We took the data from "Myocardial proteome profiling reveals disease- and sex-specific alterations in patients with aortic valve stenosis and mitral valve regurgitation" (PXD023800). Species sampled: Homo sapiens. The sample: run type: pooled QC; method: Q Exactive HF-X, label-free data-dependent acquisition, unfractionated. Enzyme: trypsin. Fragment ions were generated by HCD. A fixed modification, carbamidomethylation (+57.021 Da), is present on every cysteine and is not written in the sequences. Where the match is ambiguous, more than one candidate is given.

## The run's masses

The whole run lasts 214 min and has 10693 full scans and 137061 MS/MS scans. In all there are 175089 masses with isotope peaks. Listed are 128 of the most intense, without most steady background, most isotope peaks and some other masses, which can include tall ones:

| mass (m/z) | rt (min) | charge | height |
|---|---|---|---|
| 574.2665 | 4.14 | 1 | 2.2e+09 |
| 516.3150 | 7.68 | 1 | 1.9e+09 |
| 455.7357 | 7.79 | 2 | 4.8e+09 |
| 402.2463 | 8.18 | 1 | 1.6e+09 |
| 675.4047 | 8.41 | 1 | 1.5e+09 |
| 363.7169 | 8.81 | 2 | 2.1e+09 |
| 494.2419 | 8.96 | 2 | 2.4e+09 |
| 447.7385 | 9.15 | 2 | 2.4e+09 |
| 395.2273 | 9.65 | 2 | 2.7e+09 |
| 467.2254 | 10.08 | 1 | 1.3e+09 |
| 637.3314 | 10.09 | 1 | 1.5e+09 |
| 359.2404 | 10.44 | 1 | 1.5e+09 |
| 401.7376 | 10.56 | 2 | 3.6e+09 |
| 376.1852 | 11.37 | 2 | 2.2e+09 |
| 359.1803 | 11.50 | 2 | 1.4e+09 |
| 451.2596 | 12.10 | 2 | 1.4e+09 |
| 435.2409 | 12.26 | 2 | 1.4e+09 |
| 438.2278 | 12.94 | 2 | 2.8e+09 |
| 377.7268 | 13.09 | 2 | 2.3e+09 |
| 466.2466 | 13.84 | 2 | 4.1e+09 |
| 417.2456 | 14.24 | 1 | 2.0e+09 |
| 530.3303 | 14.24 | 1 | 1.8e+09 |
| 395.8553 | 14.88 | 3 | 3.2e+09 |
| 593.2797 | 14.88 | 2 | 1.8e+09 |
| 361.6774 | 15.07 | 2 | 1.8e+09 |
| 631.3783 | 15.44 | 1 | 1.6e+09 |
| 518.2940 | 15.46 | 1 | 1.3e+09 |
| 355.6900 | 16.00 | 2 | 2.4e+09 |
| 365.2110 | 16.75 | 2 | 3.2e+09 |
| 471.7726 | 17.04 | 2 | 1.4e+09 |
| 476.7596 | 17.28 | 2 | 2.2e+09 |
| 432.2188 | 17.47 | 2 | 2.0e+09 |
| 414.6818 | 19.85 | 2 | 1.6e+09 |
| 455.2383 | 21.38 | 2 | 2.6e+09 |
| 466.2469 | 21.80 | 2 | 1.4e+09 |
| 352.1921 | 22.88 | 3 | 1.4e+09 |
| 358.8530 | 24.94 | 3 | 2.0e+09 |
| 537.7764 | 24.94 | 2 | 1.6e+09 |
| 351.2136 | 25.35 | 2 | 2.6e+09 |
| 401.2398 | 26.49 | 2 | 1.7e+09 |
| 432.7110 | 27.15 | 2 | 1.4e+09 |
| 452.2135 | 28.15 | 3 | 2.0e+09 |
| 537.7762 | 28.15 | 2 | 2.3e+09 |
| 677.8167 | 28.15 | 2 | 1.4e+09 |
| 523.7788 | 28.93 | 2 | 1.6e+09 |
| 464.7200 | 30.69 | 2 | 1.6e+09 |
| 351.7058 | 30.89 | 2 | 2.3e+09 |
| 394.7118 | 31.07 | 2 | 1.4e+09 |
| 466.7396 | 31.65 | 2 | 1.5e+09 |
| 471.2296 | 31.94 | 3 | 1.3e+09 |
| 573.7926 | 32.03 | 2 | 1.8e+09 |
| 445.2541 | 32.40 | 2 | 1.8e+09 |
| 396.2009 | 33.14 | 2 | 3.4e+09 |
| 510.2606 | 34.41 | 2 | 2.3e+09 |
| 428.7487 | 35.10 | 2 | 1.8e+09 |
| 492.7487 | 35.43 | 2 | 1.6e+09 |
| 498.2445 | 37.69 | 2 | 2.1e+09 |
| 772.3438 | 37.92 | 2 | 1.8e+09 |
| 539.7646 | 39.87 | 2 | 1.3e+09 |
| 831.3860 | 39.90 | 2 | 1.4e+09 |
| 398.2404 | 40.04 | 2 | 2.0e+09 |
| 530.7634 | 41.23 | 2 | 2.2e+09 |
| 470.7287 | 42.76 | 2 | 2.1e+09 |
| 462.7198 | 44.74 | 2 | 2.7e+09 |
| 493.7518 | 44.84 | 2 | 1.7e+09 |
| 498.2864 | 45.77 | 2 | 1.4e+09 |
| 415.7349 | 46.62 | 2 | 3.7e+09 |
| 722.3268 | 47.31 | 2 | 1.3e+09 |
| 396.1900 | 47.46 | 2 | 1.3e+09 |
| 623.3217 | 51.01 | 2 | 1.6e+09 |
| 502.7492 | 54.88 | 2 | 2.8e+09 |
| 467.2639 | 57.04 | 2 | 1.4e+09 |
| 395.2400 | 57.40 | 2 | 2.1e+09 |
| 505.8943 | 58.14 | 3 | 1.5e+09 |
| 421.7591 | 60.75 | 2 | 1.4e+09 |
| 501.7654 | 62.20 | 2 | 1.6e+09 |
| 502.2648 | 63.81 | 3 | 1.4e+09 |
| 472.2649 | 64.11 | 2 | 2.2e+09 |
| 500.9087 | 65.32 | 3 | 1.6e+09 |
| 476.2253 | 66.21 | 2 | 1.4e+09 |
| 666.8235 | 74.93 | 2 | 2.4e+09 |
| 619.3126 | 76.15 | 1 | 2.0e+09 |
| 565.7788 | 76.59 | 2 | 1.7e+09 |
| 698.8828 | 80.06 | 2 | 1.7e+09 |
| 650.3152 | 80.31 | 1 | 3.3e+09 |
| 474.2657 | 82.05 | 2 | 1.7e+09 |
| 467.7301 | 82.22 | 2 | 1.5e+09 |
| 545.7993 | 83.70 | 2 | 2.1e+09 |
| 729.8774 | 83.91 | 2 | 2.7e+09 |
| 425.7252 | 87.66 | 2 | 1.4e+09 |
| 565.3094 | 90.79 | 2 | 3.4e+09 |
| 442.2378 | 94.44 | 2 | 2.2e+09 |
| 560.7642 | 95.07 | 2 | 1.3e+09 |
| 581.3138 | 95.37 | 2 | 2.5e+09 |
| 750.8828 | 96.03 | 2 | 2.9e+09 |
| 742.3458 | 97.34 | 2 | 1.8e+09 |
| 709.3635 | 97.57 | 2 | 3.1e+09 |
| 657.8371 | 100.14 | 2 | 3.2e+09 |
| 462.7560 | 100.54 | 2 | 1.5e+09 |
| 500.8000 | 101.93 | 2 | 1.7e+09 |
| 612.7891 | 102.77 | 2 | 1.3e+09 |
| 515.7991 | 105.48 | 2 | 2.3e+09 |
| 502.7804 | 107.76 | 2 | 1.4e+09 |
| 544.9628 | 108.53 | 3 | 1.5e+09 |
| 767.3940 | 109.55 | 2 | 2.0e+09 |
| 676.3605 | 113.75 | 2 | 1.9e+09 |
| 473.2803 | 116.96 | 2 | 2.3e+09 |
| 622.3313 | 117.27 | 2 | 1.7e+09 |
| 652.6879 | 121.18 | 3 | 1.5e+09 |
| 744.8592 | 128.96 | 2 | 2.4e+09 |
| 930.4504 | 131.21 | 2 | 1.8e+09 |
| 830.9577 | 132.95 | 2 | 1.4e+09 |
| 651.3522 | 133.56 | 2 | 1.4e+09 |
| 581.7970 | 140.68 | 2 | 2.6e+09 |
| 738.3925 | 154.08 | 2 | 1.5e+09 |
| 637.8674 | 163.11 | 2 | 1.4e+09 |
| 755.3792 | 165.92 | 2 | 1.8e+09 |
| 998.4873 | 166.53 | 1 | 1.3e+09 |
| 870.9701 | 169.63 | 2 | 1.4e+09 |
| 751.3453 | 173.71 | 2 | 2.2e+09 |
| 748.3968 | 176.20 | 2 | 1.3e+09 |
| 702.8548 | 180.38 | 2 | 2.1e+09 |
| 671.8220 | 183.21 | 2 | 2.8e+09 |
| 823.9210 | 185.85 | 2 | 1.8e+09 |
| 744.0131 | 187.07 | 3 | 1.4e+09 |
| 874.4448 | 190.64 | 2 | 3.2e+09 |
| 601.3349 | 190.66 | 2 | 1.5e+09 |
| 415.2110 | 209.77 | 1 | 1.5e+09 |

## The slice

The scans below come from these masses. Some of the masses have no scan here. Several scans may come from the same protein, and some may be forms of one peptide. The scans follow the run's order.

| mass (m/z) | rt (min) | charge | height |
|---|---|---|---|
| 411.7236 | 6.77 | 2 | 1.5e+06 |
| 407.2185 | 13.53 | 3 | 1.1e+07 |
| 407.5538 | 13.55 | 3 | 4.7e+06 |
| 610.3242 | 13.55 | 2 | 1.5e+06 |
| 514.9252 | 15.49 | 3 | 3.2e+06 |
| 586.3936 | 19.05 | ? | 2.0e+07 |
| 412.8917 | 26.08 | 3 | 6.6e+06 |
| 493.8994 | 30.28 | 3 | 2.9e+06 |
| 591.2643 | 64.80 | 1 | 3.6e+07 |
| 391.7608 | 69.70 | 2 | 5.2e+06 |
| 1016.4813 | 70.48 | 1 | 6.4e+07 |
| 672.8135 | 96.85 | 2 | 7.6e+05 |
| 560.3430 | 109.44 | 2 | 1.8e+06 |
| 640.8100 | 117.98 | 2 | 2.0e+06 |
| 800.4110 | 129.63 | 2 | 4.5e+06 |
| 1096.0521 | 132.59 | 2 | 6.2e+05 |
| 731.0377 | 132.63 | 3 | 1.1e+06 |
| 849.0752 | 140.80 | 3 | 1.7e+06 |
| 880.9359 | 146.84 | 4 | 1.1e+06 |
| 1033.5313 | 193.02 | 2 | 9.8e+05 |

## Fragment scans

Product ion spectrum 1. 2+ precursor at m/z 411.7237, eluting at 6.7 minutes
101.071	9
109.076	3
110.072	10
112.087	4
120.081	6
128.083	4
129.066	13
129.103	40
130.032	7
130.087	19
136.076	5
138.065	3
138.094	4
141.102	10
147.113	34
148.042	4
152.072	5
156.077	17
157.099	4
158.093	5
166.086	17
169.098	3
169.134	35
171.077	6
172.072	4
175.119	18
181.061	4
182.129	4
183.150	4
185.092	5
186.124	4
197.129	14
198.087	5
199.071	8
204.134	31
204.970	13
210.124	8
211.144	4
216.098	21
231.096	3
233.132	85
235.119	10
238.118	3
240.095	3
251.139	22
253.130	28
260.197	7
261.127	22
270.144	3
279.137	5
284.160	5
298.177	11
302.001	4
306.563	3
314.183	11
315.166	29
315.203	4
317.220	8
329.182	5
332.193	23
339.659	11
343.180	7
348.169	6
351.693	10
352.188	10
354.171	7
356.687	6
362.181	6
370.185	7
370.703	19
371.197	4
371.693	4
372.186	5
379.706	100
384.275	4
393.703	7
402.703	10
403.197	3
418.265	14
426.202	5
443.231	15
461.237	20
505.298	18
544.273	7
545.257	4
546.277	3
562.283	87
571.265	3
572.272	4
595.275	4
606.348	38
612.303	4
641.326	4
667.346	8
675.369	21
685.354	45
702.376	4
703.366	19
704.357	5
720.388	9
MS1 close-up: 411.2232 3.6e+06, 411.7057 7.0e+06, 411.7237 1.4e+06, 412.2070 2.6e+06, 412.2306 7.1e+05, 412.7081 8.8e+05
What each peak is:
y1	147.113
y2	260.197
y3	317.220
y4	418.265
y5	505.298
y6	606.348
y7	720.388
b2	216.098
y1-H2O	129.103
y1-NH3	130.087
y7-H2O	702.376
y7-NH3	703.366
y7-H2O(2+)	351.693
y7-NH3(2+)	352.188
b2-H2O	198.087
b2-NH3	199.071
Top candidate: TNTSTGLK picked at isotope +1
Estimated confidence: confident, 99%
Not ruled out: none in contention

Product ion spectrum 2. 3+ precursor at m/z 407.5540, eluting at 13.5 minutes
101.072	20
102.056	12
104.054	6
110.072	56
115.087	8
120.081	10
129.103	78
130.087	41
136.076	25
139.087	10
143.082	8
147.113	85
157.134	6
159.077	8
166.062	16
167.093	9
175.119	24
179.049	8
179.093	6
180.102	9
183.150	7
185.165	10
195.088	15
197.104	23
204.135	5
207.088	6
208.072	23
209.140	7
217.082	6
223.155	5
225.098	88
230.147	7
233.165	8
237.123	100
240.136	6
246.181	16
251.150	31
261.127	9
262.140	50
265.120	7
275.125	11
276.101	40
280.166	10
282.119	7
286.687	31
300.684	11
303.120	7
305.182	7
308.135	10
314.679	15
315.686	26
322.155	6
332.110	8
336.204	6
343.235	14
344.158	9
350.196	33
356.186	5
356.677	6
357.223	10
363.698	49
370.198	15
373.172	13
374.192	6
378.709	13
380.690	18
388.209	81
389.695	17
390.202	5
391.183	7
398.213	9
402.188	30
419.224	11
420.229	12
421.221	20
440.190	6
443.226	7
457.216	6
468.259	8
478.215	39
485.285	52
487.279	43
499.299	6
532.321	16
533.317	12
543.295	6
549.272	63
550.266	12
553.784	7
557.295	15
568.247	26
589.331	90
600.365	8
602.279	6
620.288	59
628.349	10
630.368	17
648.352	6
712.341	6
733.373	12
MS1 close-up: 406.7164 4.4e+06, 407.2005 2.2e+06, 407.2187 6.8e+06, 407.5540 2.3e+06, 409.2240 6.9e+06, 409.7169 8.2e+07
What each peak is:
y1	147.113
y2	262.140
y3	391.183
y4	478.215
y6	620.288
y7	733.373
y10(2+)	553.784
b2	251.150
b3	388.209
b4	487.279
b5	600.365
b5(2+)	300.684
b6(2+)	336.204
y1-H2O	129.103
y1-NH3	130.087
y3-H2O	373.172
y6-H2O	602.279
b3-H2O	370.198
a2	223.155
int. SED	332.110
int. HHV	374.192
imm(E)	102.056
imm(H)	110.072
Top candidate: LHHVLAASEDK picked at isotope +1
Estimated confidence: confident, 99%
Not ruled out: none in contention

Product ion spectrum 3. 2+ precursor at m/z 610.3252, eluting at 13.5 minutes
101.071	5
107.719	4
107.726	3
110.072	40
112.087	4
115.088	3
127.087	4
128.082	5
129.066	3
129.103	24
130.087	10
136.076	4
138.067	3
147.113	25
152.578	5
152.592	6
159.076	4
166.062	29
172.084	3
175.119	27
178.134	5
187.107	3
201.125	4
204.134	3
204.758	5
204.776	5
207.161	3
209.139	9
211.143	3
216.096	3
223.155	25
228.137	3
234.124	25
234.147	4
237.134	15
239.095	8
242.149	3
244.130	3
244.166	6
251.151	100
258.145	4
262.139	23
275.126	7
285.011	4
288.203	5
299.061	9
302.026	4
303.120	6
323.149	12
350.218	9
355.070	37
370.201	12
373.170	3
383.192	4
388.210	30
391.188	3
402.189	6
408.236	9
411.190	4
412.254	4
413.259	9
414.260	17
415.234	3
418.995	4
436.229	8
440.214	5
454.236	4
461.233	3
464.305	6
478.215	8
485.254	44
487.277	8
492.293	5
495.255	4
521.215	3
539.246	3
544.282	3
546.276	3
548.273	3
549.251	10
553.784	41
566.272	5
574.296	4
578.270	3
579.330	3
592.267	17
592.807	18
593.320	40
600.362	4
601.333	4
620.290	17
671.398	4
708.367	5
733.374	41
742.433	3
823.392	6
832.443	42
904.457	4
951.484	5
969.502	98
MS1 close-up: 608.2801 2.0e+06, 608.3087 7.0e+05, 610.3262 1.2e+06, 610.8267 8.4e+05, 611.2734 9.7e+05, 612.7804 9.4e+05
What each peak is:
y1	147.113
y2	262.139
y4	478.215
y5	549.251
y5(2+)	275.126
y6	620.290
y7	733.374
y8	832.443
y9	969.502
y9(2+)	485.254
y10(2+)	553.784
b2	251.151
b3	388.210
b4	487.277
b5	600.362
b6	671.398
b7	742.433
b8(2+)	415.234
y1-H2O	129.103
y1-NH3	130.087
y2-H2O	244.130
y3-H2O	373.170
y9-H2O	951.484
b3-H2O	370.201
a2	223.155
int. AS	159.076
int. HV-CO	209.139
int. HV	237.134
int. HVL	350.218
imm(H)	110.072
Top candidate: LHHVLAASEDK
Estimated confidence: confident, 99%
Not ruled out: none in contention

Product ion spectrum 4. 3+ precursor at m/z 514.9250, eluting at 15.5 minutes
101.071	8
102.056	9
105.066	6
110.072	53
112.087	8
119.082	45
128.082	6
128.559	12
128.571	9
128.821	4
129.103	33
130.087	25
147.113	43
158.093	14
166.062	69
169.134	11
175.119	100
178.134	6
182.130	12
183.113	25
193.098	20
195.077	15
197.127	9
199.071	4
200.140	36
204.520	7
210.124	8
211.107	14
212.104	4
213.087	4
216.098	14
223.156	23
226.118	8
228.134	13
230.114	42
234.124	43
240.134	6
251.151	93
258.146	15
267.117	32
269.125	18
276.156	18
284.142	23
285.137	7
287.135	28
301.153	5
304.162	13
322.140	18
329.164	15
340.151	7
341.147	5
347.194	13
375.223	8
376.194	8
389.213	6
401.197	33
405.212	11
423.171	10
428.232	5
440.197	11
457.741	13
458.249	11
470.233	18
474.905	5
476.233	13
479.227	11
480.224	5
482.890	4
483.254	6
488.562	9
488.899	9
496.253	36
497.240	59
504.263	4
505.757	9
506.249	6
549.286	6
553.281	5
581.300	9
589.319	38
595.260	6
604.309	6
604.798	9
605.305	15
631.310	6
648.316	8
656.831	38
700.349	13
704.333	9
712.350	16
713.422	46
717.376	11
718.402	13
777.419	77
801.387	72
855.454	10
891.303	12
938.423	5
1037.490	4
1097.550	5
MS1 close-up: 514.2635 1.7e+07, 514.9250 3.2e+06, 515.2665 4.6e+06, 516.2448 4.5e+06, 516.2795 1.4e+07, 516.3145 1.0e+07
What each peak is:
y1	147.113
y2	276.156
y3	375.223
y4	504.263
y5	605.305
y6	718.402
y7	855.454
y7(2+)	428.232
y9	1097.550
y9(2+)	549.286
y11(2+)	656.831
b2	230.114
y1-H2O	129.103
y1-NH3	130.087
y2-H2O	258.146
y8-H2O(2+)	483.254
y10-H2O(2+)	604.309
y10-NH3(2+)	604.798
y11-NH3(2+)	648.316
y12-NH3(2+)	712.350
b2-H2O	212.104
b2-NH3	213.087
imm(Q)	101.071
imm(E)	102.056
imm(H)	110.072
Top candidate: TQSQNQHITEVEK picked at isotope +1
Estimated confidence: confident, 99%
Not ruled out: none in contention

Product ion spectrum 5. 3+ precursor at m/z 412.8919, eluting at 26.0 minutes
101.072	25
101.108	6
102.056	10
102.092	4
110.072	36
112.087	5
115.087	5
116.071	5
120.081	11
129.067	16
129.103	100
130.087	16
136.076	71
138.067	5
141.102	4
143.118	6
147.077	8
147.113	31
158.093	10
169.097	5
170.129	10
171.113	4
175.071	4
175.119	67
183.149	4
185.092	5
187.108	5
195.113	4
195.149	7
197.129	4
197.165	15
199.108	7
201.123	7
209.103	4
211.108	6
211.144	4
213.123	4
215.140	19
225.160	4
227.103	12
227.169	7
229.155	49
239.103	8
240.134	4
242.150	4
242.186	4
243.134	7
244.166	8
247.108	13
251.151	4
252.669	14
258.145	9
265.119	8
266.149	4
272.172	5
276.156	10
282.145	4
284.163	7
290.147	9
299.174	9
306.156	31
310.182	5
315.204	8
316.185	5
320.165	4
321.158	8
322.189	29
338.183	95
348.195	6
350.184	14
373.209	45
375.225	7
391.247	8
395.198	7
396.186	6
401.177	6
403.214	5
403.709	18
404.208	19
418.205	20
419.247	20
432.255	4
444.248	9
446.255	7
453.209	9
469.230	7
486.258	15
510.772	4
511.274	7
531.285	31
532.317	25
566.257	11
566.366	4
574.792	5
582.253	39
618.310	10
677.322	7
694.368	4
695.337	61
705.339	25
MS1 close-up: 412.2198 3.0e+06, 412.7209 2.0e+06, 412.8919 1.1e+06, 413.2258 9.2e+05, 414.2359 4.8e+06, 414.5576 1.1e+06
What each peak is:
y1	147.113
y2	276.156
y3	373.209
y3(2+)	187.108
y4	444.248
y6	618.310
y7	705.339
b2	169.097
b3	306.156
b6(2+)	310.182
y1-H2O	129.103
y1-NH3	130.087
y2-H2O	258.145
a2	141.102
int. AHL	322.189
imm(K)	101.108
imm(E)	102.056
imm(H)	110.072
Top candidate: PAHLLSSSAPEK
Estimated confidence: confident, 99%
Not ruled out: none in contention

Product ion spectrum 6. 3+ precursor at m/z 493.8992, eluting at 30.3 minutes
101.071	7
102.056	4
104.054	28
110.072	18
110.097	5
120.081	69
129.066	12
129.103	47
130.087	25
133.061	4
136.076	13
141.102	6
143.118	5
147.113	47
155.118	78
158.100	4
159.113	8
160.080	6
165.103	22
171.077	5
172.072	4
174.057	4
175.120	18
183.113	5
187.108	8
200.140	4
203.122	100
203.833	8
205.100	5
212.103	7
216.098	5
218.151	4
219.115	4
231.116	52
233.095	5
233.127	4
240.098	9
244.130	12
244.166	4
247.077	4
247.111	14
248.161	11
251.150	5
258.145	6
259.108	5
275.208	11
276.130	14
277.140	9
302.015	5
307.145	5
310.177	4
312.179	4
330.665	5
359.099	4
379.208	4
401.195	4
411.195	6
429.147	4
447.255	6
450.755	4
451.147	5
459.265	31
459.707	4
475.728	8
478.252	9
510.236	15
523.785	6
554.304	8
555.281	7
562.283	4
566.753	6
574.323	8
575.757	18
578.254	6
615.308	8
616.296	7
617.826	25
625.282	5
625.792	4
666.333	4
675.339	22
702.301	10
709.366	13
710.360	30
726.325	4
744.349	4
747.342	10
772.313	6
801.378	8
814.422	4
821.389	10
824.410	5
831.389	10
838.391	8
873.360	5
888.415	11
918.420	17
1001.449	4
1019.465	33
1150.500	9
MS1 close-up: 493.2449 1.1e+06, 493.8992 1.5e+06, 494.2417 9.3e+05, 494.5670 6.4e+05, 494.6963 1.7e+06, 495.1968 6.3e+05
What each peak is:
y1	147.113
y2	248.161
y4	478.252
y5	615.308
y6	744.349
y7	831.389
y8	918.420
y8(2+)	459.707
y9	1019.465
y9(2+)	510.236
y10	1150.500
y10(2+)	575.757
y11(2+)	625.282
b2	231.116
b5	562.283
y1-H2O	129.103
y1-NH3	130.087
y9-H2O	1001.449
y10-H2O(2+)	566.753
y11-H2O(2+)	616.296
b3-H2O	312.179
a2	203.122
imm(E)	102.056
imm(M)	104.054
imm(H)	110.072
Top candidate: VMVMTSSEHTETK
Estimated confidence: confident, 99%
Not ruled out: none in contention

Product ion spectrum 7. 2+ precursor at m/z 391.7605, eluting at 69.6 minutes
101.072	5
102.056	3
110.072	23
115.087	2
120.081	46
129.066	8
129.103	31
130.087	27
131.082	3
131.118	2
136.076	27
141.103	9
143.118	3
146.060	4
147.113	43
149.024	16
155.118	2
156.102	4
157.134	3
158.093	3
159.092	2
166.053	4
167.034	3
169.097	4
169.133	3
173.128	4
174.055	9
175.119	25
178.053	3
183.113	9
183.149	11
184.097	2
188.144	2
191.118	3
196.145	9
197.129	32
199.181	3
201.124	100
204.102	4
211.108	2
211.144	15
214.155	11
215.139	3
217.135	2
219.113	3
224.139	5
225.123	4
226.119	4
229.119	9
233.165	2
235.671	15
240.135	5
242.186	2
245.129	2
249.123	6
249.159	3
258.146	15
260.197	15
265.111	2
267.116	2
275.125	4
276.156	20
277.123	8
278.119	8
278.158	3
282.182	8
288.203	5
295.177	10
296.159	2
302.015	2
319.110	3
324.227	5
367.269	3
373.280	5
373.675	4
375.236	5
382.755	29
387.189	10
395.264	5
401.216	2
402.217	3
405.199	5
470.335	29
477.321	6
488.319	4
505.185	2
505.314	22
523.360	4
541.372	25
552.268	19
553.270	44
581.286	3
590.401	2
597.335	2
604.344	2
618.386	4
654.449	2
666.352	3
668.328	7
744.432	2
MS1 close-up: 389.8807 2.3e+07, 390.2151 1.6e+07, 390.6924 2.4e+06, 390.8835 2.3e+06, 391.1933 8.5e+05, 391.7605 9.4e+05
What each peak is:
y1	147.113
y2	260.197
y3	373.280
y4	470.335
y4(2+)	235.671
y5	541.372
y6	654.449
y1-H2O	129.103
y1-NH3	130.087
y2-H2O	242.186
b2-H2O	224.139
b2-NH3	225.123
b3-H2O	295.177
b3-NH3	296.159
b5-H2O	505.314
a1	101.072
a2	214.155
prec-H2O(2+)	382.755
int. IAP	282.182
int. PLI	324.227
int. IAPL	395.264
Top candidate: QIAPLIK
Estimated confidence: confident, 99%
Not ruled out: none in contention

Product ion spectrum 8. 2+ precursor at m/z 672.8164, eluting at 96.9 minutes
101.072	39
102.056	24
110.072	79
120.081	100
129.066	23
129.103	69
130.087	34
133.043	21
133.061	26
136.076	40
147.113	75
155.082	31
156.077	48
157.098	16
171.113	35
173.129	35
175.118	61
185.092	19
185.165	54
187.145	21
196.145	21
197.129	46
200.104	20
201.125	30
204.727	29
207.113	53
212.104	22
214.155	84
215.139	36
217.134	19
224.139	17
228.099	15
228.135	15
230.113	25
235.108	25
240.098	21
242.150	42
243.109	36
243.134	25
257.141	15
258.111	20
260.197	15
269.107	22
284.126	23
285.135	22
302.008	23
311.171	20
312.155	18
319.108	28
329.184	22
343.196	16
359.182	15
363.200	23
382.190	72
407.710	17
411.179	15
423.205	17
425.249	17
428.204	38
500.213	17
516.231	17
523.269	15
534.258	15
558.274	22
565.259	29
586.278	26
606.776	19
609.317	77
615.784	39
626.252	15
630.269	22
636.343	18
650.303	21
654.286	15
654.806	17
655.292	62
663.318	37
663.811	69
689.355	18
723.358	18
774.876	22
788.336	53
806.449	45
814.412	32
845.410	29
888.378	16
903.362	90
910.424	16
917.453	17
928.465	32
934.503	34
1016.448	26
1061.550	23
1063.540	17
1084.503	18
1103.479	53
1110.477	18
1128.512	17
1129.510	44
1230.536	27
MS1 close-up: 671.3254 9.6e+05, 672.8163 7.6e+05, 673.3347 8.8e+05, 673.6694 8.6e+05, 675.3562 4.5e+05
What each peak is:
y1	156.077
y2	243.109
y4	516.231
y5	630.269
y7	788.336
y8	903.362
y9	1016.448
y10	1103.479
b2	242.150
b3	329.184
y9-NH3(2+)	500.213
b2-H2O	224.139
b3-H2O	311.171
b3-NH3	312.155
b10-H2O	1084.503
a1	101.072
a2	214.155
prec-H2O(2+)	663.811
imm(H)	110.072
imm(C(cam))	133.043
Top candidate: QLSIDSANCLSH
Estimated confidence: confident, 99%
Not ruled out: none in contention

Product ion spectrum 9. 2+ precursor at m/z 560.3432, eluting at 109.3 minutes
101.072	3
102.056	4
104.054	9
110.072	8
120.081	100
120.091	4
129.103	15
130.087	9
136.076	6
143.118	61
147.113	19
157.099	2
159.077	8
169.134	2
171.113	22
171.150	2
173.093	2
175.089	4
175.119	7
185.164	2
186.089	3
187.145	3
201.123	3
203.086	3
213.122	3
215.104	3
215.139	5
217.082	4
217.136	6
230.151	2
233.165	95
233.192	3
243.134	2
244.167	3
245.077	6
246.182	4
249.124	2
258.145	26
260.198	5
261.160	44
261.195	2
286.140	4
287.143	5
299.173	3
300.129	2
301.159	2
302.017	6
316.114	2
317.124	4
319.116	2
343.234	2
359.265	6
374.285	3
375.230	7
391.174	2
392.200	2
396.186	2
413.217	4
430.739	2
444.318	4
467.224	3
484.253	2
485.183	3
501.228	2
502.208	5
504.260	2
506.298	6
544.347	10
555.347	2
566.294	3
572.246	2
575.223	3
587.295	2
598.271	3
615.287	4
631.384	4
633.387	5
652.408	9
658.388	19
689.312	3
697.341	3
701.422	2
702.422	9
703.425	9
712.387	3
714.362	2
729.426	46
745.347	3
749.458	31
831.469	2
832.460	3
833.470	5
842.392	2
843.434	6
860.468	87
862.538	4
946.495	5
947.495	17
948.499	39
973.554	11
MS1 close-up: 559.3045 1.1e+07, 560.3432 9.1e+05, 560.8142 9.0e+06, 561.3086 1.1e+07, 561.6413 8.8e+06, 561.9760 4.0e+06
What each peak is:
y1	147.113
y2	244.167
y5	555.347
y6	652.408
y7	749.458
y7(2+)	375.230
y8	862.538
b2	159.077
b3	258.145
b10	973.554
y1-H2O	129.103
y1-NH3	130.087
a3	230.151
Top candidate: TGVLPPPTLPK
Estimated confidence: leaning, 80%
Not ruled out: none in contention

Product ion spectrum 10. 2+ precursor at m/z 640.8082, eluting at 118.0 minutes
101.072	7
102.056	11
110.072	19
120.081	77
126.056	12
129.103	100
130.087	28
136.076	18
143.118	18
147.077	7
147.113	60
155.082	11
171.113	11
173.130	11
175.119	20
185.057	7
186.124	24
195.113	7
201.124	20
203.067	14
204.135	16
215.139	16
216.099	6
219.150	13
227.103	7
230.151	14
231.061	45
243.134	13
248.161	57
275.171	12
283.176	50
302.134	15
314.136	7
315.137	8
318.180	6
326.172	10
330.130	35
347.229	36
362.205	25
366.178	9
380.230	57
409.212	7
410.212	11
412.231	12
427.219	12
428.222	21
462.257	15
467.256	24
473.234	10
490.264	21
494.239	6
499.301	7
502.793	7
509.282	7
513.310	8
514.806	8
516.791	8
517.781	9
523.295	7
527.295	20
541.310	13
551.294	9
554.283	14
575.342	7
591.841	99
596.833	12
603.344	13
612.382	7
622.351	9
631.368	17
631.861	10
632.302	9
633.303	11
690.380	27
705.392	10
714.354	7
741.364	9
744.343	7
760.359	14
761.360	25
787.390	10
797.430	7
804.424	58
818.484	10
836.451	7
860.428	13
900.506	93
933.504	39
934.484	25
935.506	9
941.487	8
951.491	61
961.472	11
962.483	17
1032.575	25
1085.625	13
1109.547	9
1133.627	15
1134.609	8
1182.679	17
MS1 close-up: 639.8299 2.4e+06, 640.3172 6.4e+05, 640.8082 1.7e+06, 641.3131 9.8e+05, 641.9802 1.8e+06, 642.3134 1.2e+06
What each peak is:
y1	147.113
y2	204.135
y3	275.171
y4	362.205
y5	490.264
y6	603.344
y7	690.380
y8	804.424
y9	951.491
b2	231.061
b3	330.130
y1-H2O	129.103
y1-NH3	130.087
y2-H2O	186.124
y5-NH3	473.234
y8-NH3	787.390
a2	203.067
a3	302.134
prec-NH3(2+)	632.302
int. SAG	216.099
imm(Q)	101.072
imm(F)	120.081
Top candidate: DDVFNSIQSAGK
Estimated confidence: confident, 99%
Not ruled out: none in contention

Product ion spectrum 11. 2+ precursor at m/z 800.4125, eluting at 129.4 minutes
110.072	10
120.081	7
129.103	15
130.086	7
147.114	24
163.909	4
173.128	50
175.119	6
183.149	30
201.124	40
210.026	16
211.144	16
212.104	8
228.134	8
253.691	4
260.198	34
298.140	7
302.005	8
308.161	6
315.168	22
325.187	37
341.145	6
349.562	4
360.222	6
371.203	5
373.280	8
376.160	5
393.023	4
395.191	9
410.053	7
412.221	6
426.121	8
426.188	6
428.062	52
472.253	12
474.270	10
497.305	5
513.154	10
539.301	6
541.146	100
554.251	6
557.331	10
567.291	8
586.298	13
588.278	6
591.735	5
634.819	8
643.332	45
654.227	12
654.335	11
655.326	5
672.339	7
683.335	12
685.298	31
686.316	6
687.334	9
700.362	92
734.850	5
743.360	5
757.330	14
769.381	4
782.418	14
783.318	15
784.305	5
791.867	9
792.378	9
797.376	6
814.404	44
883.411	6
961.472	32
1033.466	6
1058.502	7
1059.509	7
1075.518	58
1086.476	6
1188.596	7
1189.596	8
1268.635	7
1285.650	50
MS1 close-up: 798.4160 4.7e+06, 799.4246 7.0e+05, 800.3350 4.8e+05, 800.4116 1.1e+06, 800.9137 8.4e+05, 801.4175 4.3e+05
What each peak is:
y1	147.114
y3	360.222
y4	474.270
y6	700.362
y7	814.404
y8	961.472
y9	1075.518
y10	1188.596
y11	1285.650
y11(2+)	643.332
b2	201.124
b3	315.168
b4	412.221
y1-H2O	129.103
y1-NH3	130.086
y6-NH3	683.335
y7-NH3	797.376
y9-NH3	1058.502
y10-NH3(2+)	586.298
y11-NH3	1268.635
y11-NH3(2+)	634.819
b3-NH3	298.140
b4-NH3	395.191
b7-NH3	769.381
a2	173.128
int. PI-CO	183.149
int. PI	211.144
int. NP	212.104
int. LN	228.134
int. LNP	325.187
int. NPE	341.145
int. NFN	376.160
int. PINF	472.253
imm(F)	120.081
y9-NH3 iso1	1059.509
y10 iso1	1189.596
Top candidate: SLNPINFNPENNVK
Estimated confidence: confident, 99%
Not ruled out: none in contention

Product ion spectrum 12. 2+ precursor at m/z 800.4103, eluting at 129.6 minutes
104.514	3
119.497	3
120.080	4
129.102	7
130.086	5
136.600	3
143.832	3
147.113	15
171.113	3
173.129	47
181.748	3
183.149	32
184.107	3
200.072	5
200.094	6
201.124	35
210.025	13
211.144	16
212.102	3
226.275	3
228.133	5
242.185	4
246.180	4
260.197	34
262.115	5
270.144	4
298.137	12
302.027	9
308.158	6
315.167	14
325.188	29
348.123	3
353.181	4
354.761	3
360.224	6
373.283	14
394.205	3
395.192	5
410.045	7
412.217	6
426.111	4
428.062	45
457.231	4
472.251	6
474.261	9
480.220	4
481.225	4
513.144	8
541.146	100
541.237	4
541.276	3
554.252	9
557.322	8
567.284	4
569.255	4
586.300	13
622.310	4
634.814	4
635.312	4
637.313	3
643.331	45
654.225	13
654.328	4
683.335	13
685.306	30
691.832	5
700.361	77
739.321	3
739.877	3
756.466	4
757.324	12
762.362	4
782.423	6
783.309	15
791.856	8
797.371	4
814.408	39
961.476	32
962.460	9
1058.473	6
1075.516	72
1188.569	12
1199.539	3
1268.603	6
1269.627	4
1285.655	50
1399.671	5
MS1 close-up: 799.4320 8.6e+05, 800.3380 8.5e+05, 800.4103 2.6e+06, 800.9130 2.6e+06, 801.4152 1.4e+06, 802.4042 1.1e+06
The same precursor as scan 11 and at about the same time. Shared peaks include scan 11's y3, y4, y6, y7, y8, y9, y11 and y11(2+).
What each peak is:
y1	147.113
y2	246.180
y3	360.224
y4	474.261
y6	700.361
y7	814.408
y8	961.476
y9	1075.516
y11	1285.655
y11(2+)	643.331
b2	201.124
b3	315.167
b4	412.217
y1-H2O	129.102
y1-NH3	130.086
y6-NH3	683.335
y7-NH3	797.371
y10-NH3(2+)	586.300
y11-NH3(2+)	634.814
y12-NH3(2+)	691.832
b3-NH3	298.137
b4-H2O	394.205
b4-NH3	395.192
a2	173.129
int. PI-CO	183.149
int. NP-CO	184.107
int. PI	211.144
int. NP	212.102
int. LN	228.133
int. LNP	325.188
imm(F)	120.080
y11-NH3(2+) iso1	635.312
Top candidate: SLNPINFNPENNVK
Estimated confidence: confident, 99%
Not ruled out: none in contention

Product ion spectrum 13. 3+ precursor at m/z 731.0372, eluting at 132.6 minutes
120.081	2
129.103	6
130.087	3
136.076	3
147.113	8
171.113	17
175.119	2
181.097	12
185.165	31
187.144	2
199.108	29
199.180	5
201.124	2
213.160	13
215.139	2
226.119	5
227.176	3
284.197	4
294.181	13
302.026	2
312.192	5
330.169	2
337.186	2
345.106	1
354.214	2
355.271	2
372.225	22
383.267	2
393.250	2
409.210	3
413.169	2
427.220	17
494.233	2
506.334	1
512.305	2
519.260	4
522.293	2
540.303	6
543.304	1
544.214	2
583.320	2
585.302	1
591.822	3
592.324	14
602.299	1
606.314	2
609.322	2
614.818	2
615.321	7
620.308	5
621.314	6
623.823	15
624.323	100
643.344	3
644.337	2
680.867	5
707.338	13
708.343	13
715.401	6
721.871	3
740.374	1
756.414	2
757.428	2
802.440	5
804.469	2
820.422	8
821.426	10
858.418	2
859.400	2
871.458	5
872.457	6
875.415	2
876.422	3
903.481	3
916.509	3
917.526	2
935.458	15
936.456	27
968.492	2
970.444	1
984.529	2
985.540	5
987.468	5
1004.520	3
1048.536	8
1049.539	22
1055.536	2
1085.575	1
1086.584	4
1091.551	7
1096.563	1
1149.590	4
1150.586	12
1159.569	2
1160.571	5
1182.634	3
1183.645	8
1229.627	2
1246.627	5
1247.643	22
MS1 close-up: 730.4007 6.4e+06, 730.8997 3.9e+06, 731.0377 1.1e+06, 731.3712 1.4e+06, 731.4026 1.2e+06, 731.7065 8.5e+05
What each peak is:
y1	147.113
y7	715.401
y8	802.440
y9	903.481
y10	1004.520
y11	1091.551
b2	227.176
b3	284.197
b4	383.267
b5	543.304
b8	859.400
b9	987.468
y1-H2O	129.103
y1-NH3	130.087
y2-NH3	201.124
a2	199.180
a4	355.271
Top candidate: ILGVCSDNQLSTTSPETVAAK
Estimated confidence: fairly confident, 90%
Not ruled out: none in contention
Probably co-isolated: VLPTIDLSTM[Oxidation]PQK [z=2] - b2 213.160, y3 372.225, y4 519.260, y5 620.308, y6 707.338, y7 820.422, y8 935.458, y9 1048.536, y10 1149.590

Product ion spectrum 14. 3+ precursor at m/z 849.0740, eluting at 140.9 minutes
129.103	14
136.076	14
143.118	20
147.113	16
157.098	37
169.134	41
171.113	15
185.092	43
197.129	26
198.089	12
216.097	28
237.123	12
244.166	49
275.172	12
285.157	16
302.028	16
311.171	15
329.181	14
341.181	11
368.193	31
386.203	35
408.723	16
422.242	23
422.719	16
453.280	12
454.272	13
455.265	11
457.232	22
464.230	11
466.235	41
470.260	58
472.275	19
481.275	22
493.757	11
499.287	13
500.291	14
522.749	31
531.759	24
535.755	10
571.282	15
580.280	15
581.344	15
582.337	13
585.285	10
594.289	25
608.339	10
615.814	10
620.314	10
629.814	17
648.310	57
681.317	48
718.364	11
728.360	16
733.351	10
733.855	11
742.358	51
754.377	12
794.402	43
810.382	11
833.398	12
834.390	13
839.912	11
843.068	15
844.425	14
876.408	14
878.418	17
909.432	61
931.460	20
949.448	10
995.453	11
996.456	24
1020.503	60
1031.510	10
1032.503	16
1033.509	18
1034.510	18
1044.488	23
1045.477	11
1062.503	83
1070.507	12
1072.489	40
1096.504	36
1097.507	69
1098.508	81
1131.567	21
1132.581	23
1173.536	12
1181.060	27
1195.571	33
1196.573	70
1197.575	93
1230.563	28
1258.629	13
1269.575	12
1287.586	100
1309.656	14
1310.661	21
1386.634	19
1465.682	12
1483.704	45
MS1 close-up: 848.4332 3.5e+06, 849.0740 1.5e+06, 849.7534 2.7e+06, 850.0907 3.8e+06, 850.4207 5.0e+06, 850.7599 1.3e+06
What each peak is:
y1	147.113
y2	275.172
y3	422.242
y5	594.289
y6	681.317
y7	794.402
y8	909.432
y9	1072.489
y10	1173.536
y11	1230.563
y12	1287.586
y13	1386.634
y14	1483.704
y14(2+)	742.358
y18(2+)	949.448
y22(2+)	1181.060
b2	185.092
b6	648.310
b8	844.425
b8(2+)	422.719
b9	931.460
b9(2+)	466.235
b10	1062.503
b10(2+)	531.759
b11(2+)	580.280
b12	1258.629
b12(2+)	629.814
b17(2+)	876.408
y1-H2O	129.103
y12-H2O	1269.575
y14-H2O	1465.682
y14-H2O(2+)	733.351
b9-H2O(2+)	457.232
b10-H2O	1044.488
b10-NH3	1045.477
b10-H2O(2+)	522.749
b11-H2O(2+)	571.282
b15-H2O(2+)	728.360
b16-NH3(2+)	810.382
b20-NH3(2+)	996.456
a2	157.098
a6	620.314
a10	1034.510
prec-H2O(3+)	843.068
int. PV-CO	169.134
int. PV	197.129
int. GGT-H2O	198.089
int. GGT	216.097
int. PVGG	311.171
imm(Y)	136.076
y14-H2O(2+) iso1	733.855
Top candidate: PSPTQHPVSMPVGGTYDLSGDFQK
Estimated confidence: confident, 99%
Not ruled out: none in contention

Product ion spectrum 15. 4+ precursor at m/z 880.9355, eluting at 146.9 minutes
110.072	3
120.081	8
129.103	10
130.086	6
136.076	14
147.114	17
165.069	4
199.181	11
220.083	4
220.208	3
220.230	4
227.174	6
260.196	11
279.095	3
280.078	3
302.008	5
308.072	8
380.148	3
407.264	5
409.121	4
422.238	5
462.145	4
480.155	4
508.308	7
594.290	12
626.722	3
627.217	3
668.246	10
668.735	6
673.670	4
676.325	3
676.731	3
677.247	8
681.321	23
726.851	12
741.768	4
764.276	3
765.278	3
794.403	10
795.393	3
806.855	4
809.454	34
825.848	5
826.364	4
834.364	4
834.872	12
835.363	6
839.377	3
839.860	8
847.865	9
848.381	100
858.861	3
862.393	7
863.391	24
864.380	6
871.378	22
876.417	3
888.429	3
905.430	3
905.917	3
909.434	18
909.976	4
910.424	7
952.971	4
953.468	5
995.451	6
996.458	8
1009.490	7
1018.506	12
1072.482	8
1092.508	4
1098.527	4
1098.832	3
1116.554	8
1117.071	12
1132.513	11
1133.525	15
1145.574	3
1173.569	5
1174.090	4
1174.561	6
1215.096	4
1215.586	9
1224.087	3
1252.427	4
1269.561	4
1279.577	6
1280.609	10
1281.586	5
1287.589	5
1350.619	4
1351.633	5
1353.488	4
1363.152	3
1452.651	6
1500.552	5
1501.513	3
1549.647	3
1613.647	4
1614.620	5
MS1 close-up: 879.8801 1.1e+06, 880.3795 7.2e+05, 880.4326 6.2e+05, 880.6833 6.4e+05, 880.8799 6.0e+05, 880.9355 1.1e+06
What each peak is:
y1	147.114
y3	422.238
y5	594.290
y6	681.321
y7	794.403
y8	909.434
y9	1072.482
y12	1287.589
b2	227.174
b18(2+)	952.971
b19(2+)	1018.506
b21(2+)	1116.554
b23(2+)	1173.569
b26(2+)	1363.152
y1-H2O	129.103
y1-NH3	130.086
y12-H2O	1269.561
b19-H2O(2+)	1009.490
b24-H2O(2+)	1215.096
b24-NH3(2+)	1215.586
a2	199.181
imm(H)	110.072
imm(F)	120.081
imm(Y)	136.076
b18(2+) iso1	953.468
Top candidate: ILTDTQSSKPSPTQHPVSMPVGGTYDLSGDFQK picked at isotope +2
Estimated confidence: fairly confident, 90%
Not ruled out: none in contention

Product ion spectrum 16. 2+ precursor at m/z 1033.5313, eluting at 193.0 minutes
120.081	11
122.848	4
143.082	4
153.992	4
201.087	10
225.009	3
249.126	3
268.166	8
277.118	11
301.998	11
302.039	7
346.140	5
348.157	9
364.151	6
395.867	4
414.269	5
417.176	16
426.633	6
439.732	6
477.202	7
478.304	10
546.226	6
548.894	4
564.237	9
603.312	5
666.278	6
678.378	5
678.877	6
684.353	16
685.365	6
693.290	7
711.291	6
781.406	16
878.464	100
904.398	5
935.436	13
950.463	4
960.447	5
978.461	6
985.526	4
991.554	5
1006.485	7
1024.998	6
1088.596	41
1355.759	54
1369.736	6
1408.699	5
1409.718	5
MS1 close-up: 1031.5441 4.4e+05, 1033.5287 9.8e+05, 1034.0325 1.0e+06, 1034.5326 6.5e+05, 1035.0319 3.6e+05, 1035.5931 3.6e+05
What each peak is:
y6	684.353
y7	781.406
y8	878.464
y9	991.554
y10	1088.596
y13	1355.759
y13(2+)	678.378
b2	201.087
b3	348.157
b4	477.202
b5	564.237
b6	711.291
b9	978.461
b5-H2O	546.226
b6-H2O	693.290
b9-H2O	960.447
a9	950.463
prec-NH3(2+)	1024.998
int. EF-CO	249.126
int. PGL	268.166
int. EF	277.118
int. FES-H2O	346.140
int. FES	364.151
int. PGLPL	478.304
int. PPPPVD	603.312
imm(F)	120.081
y13(2+) iso1	678.877
Top candidate: AEFESFPGLPLPPPPVDEK
Estimated confidence: confident, 99%
Not ruled out: none in contention

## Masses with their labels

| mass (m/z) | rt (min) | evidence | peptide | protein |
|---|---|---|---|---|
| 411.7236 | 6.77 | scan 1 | TNTSTGLK picked at isotope +1 | XIRP2 |
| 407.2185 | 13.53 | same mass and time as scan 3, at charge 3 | LHHVLAASEDK | XIRP2 |
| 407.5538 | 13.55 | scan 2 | LHHVLAASEDK picked at isotope +1 | XIRP2 |
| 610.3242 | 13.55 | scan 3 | LHHVLAASEDK | XIRP2 |
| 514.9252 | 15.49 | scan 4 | TQSQNQHITEVEK picked at isotope +1 | XIRP2 |
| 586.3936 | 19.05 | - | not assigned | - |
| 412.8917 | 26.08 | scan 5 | PAHLLSSSAPEK | XIRP2 |
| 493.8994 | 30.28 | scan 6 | VMVMTSSEHTETK | XIRP2 |
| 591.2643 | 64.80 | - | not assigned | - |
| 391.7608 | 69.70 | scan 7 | QIAPLIK | XIRP2 |
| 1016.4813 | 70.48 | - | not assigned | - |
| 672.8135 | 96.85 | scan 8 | QLSIDSANCLSH | XIRP2 |
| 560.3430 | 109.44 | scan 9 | TGVLPPPTLPK (uncertain) | XIRP2, if the peptide is right |
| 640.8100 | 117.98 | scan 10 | DDVFNSIQSAGK | XIRP2 |
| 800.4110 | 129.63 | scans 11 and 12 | SLNPINFNPENNVK | XIRP2 |
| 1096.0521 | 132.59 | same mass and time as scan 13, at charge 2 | ILGVCSDNQLSTTSPETVAAK | XIRP2 |
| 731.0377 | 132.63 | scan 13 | ILGVCSDNQLSTTSPETVAAK | XIRP2 |
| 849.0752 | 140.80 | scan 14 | PSPTQHPVSMPVGGTYDLSGDFQK | XIRP2 |
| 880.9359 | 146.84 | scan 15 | ILTDTQSSKPSPTQHPVSMPVGGTYDLSGDFQK picked at isotope +2 | XIRP2 |
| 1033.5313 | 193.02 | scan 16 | AEFESFPGLPLPPPPVDEK | XIRP2 |

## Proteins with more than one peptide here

- Scans 1, 2, 3, 4, 5, 6, 7, 8, 10, 11, 12, 13, 14, 15 and 16: 13 peptides of Xin actin-binding repeat-containing protein 2 (XIRP2, A4UGR9). These scans cover residues 1933-1944, 1977-2009, 2082-2089, 2095-2108, 2161-2179, 2201-2212, 2291-2303, 2316-2327, 2339-2345, 2398-2410, 2445-2465 and 2467-2477 of its 3374 residues. Scan 9 may belong here too.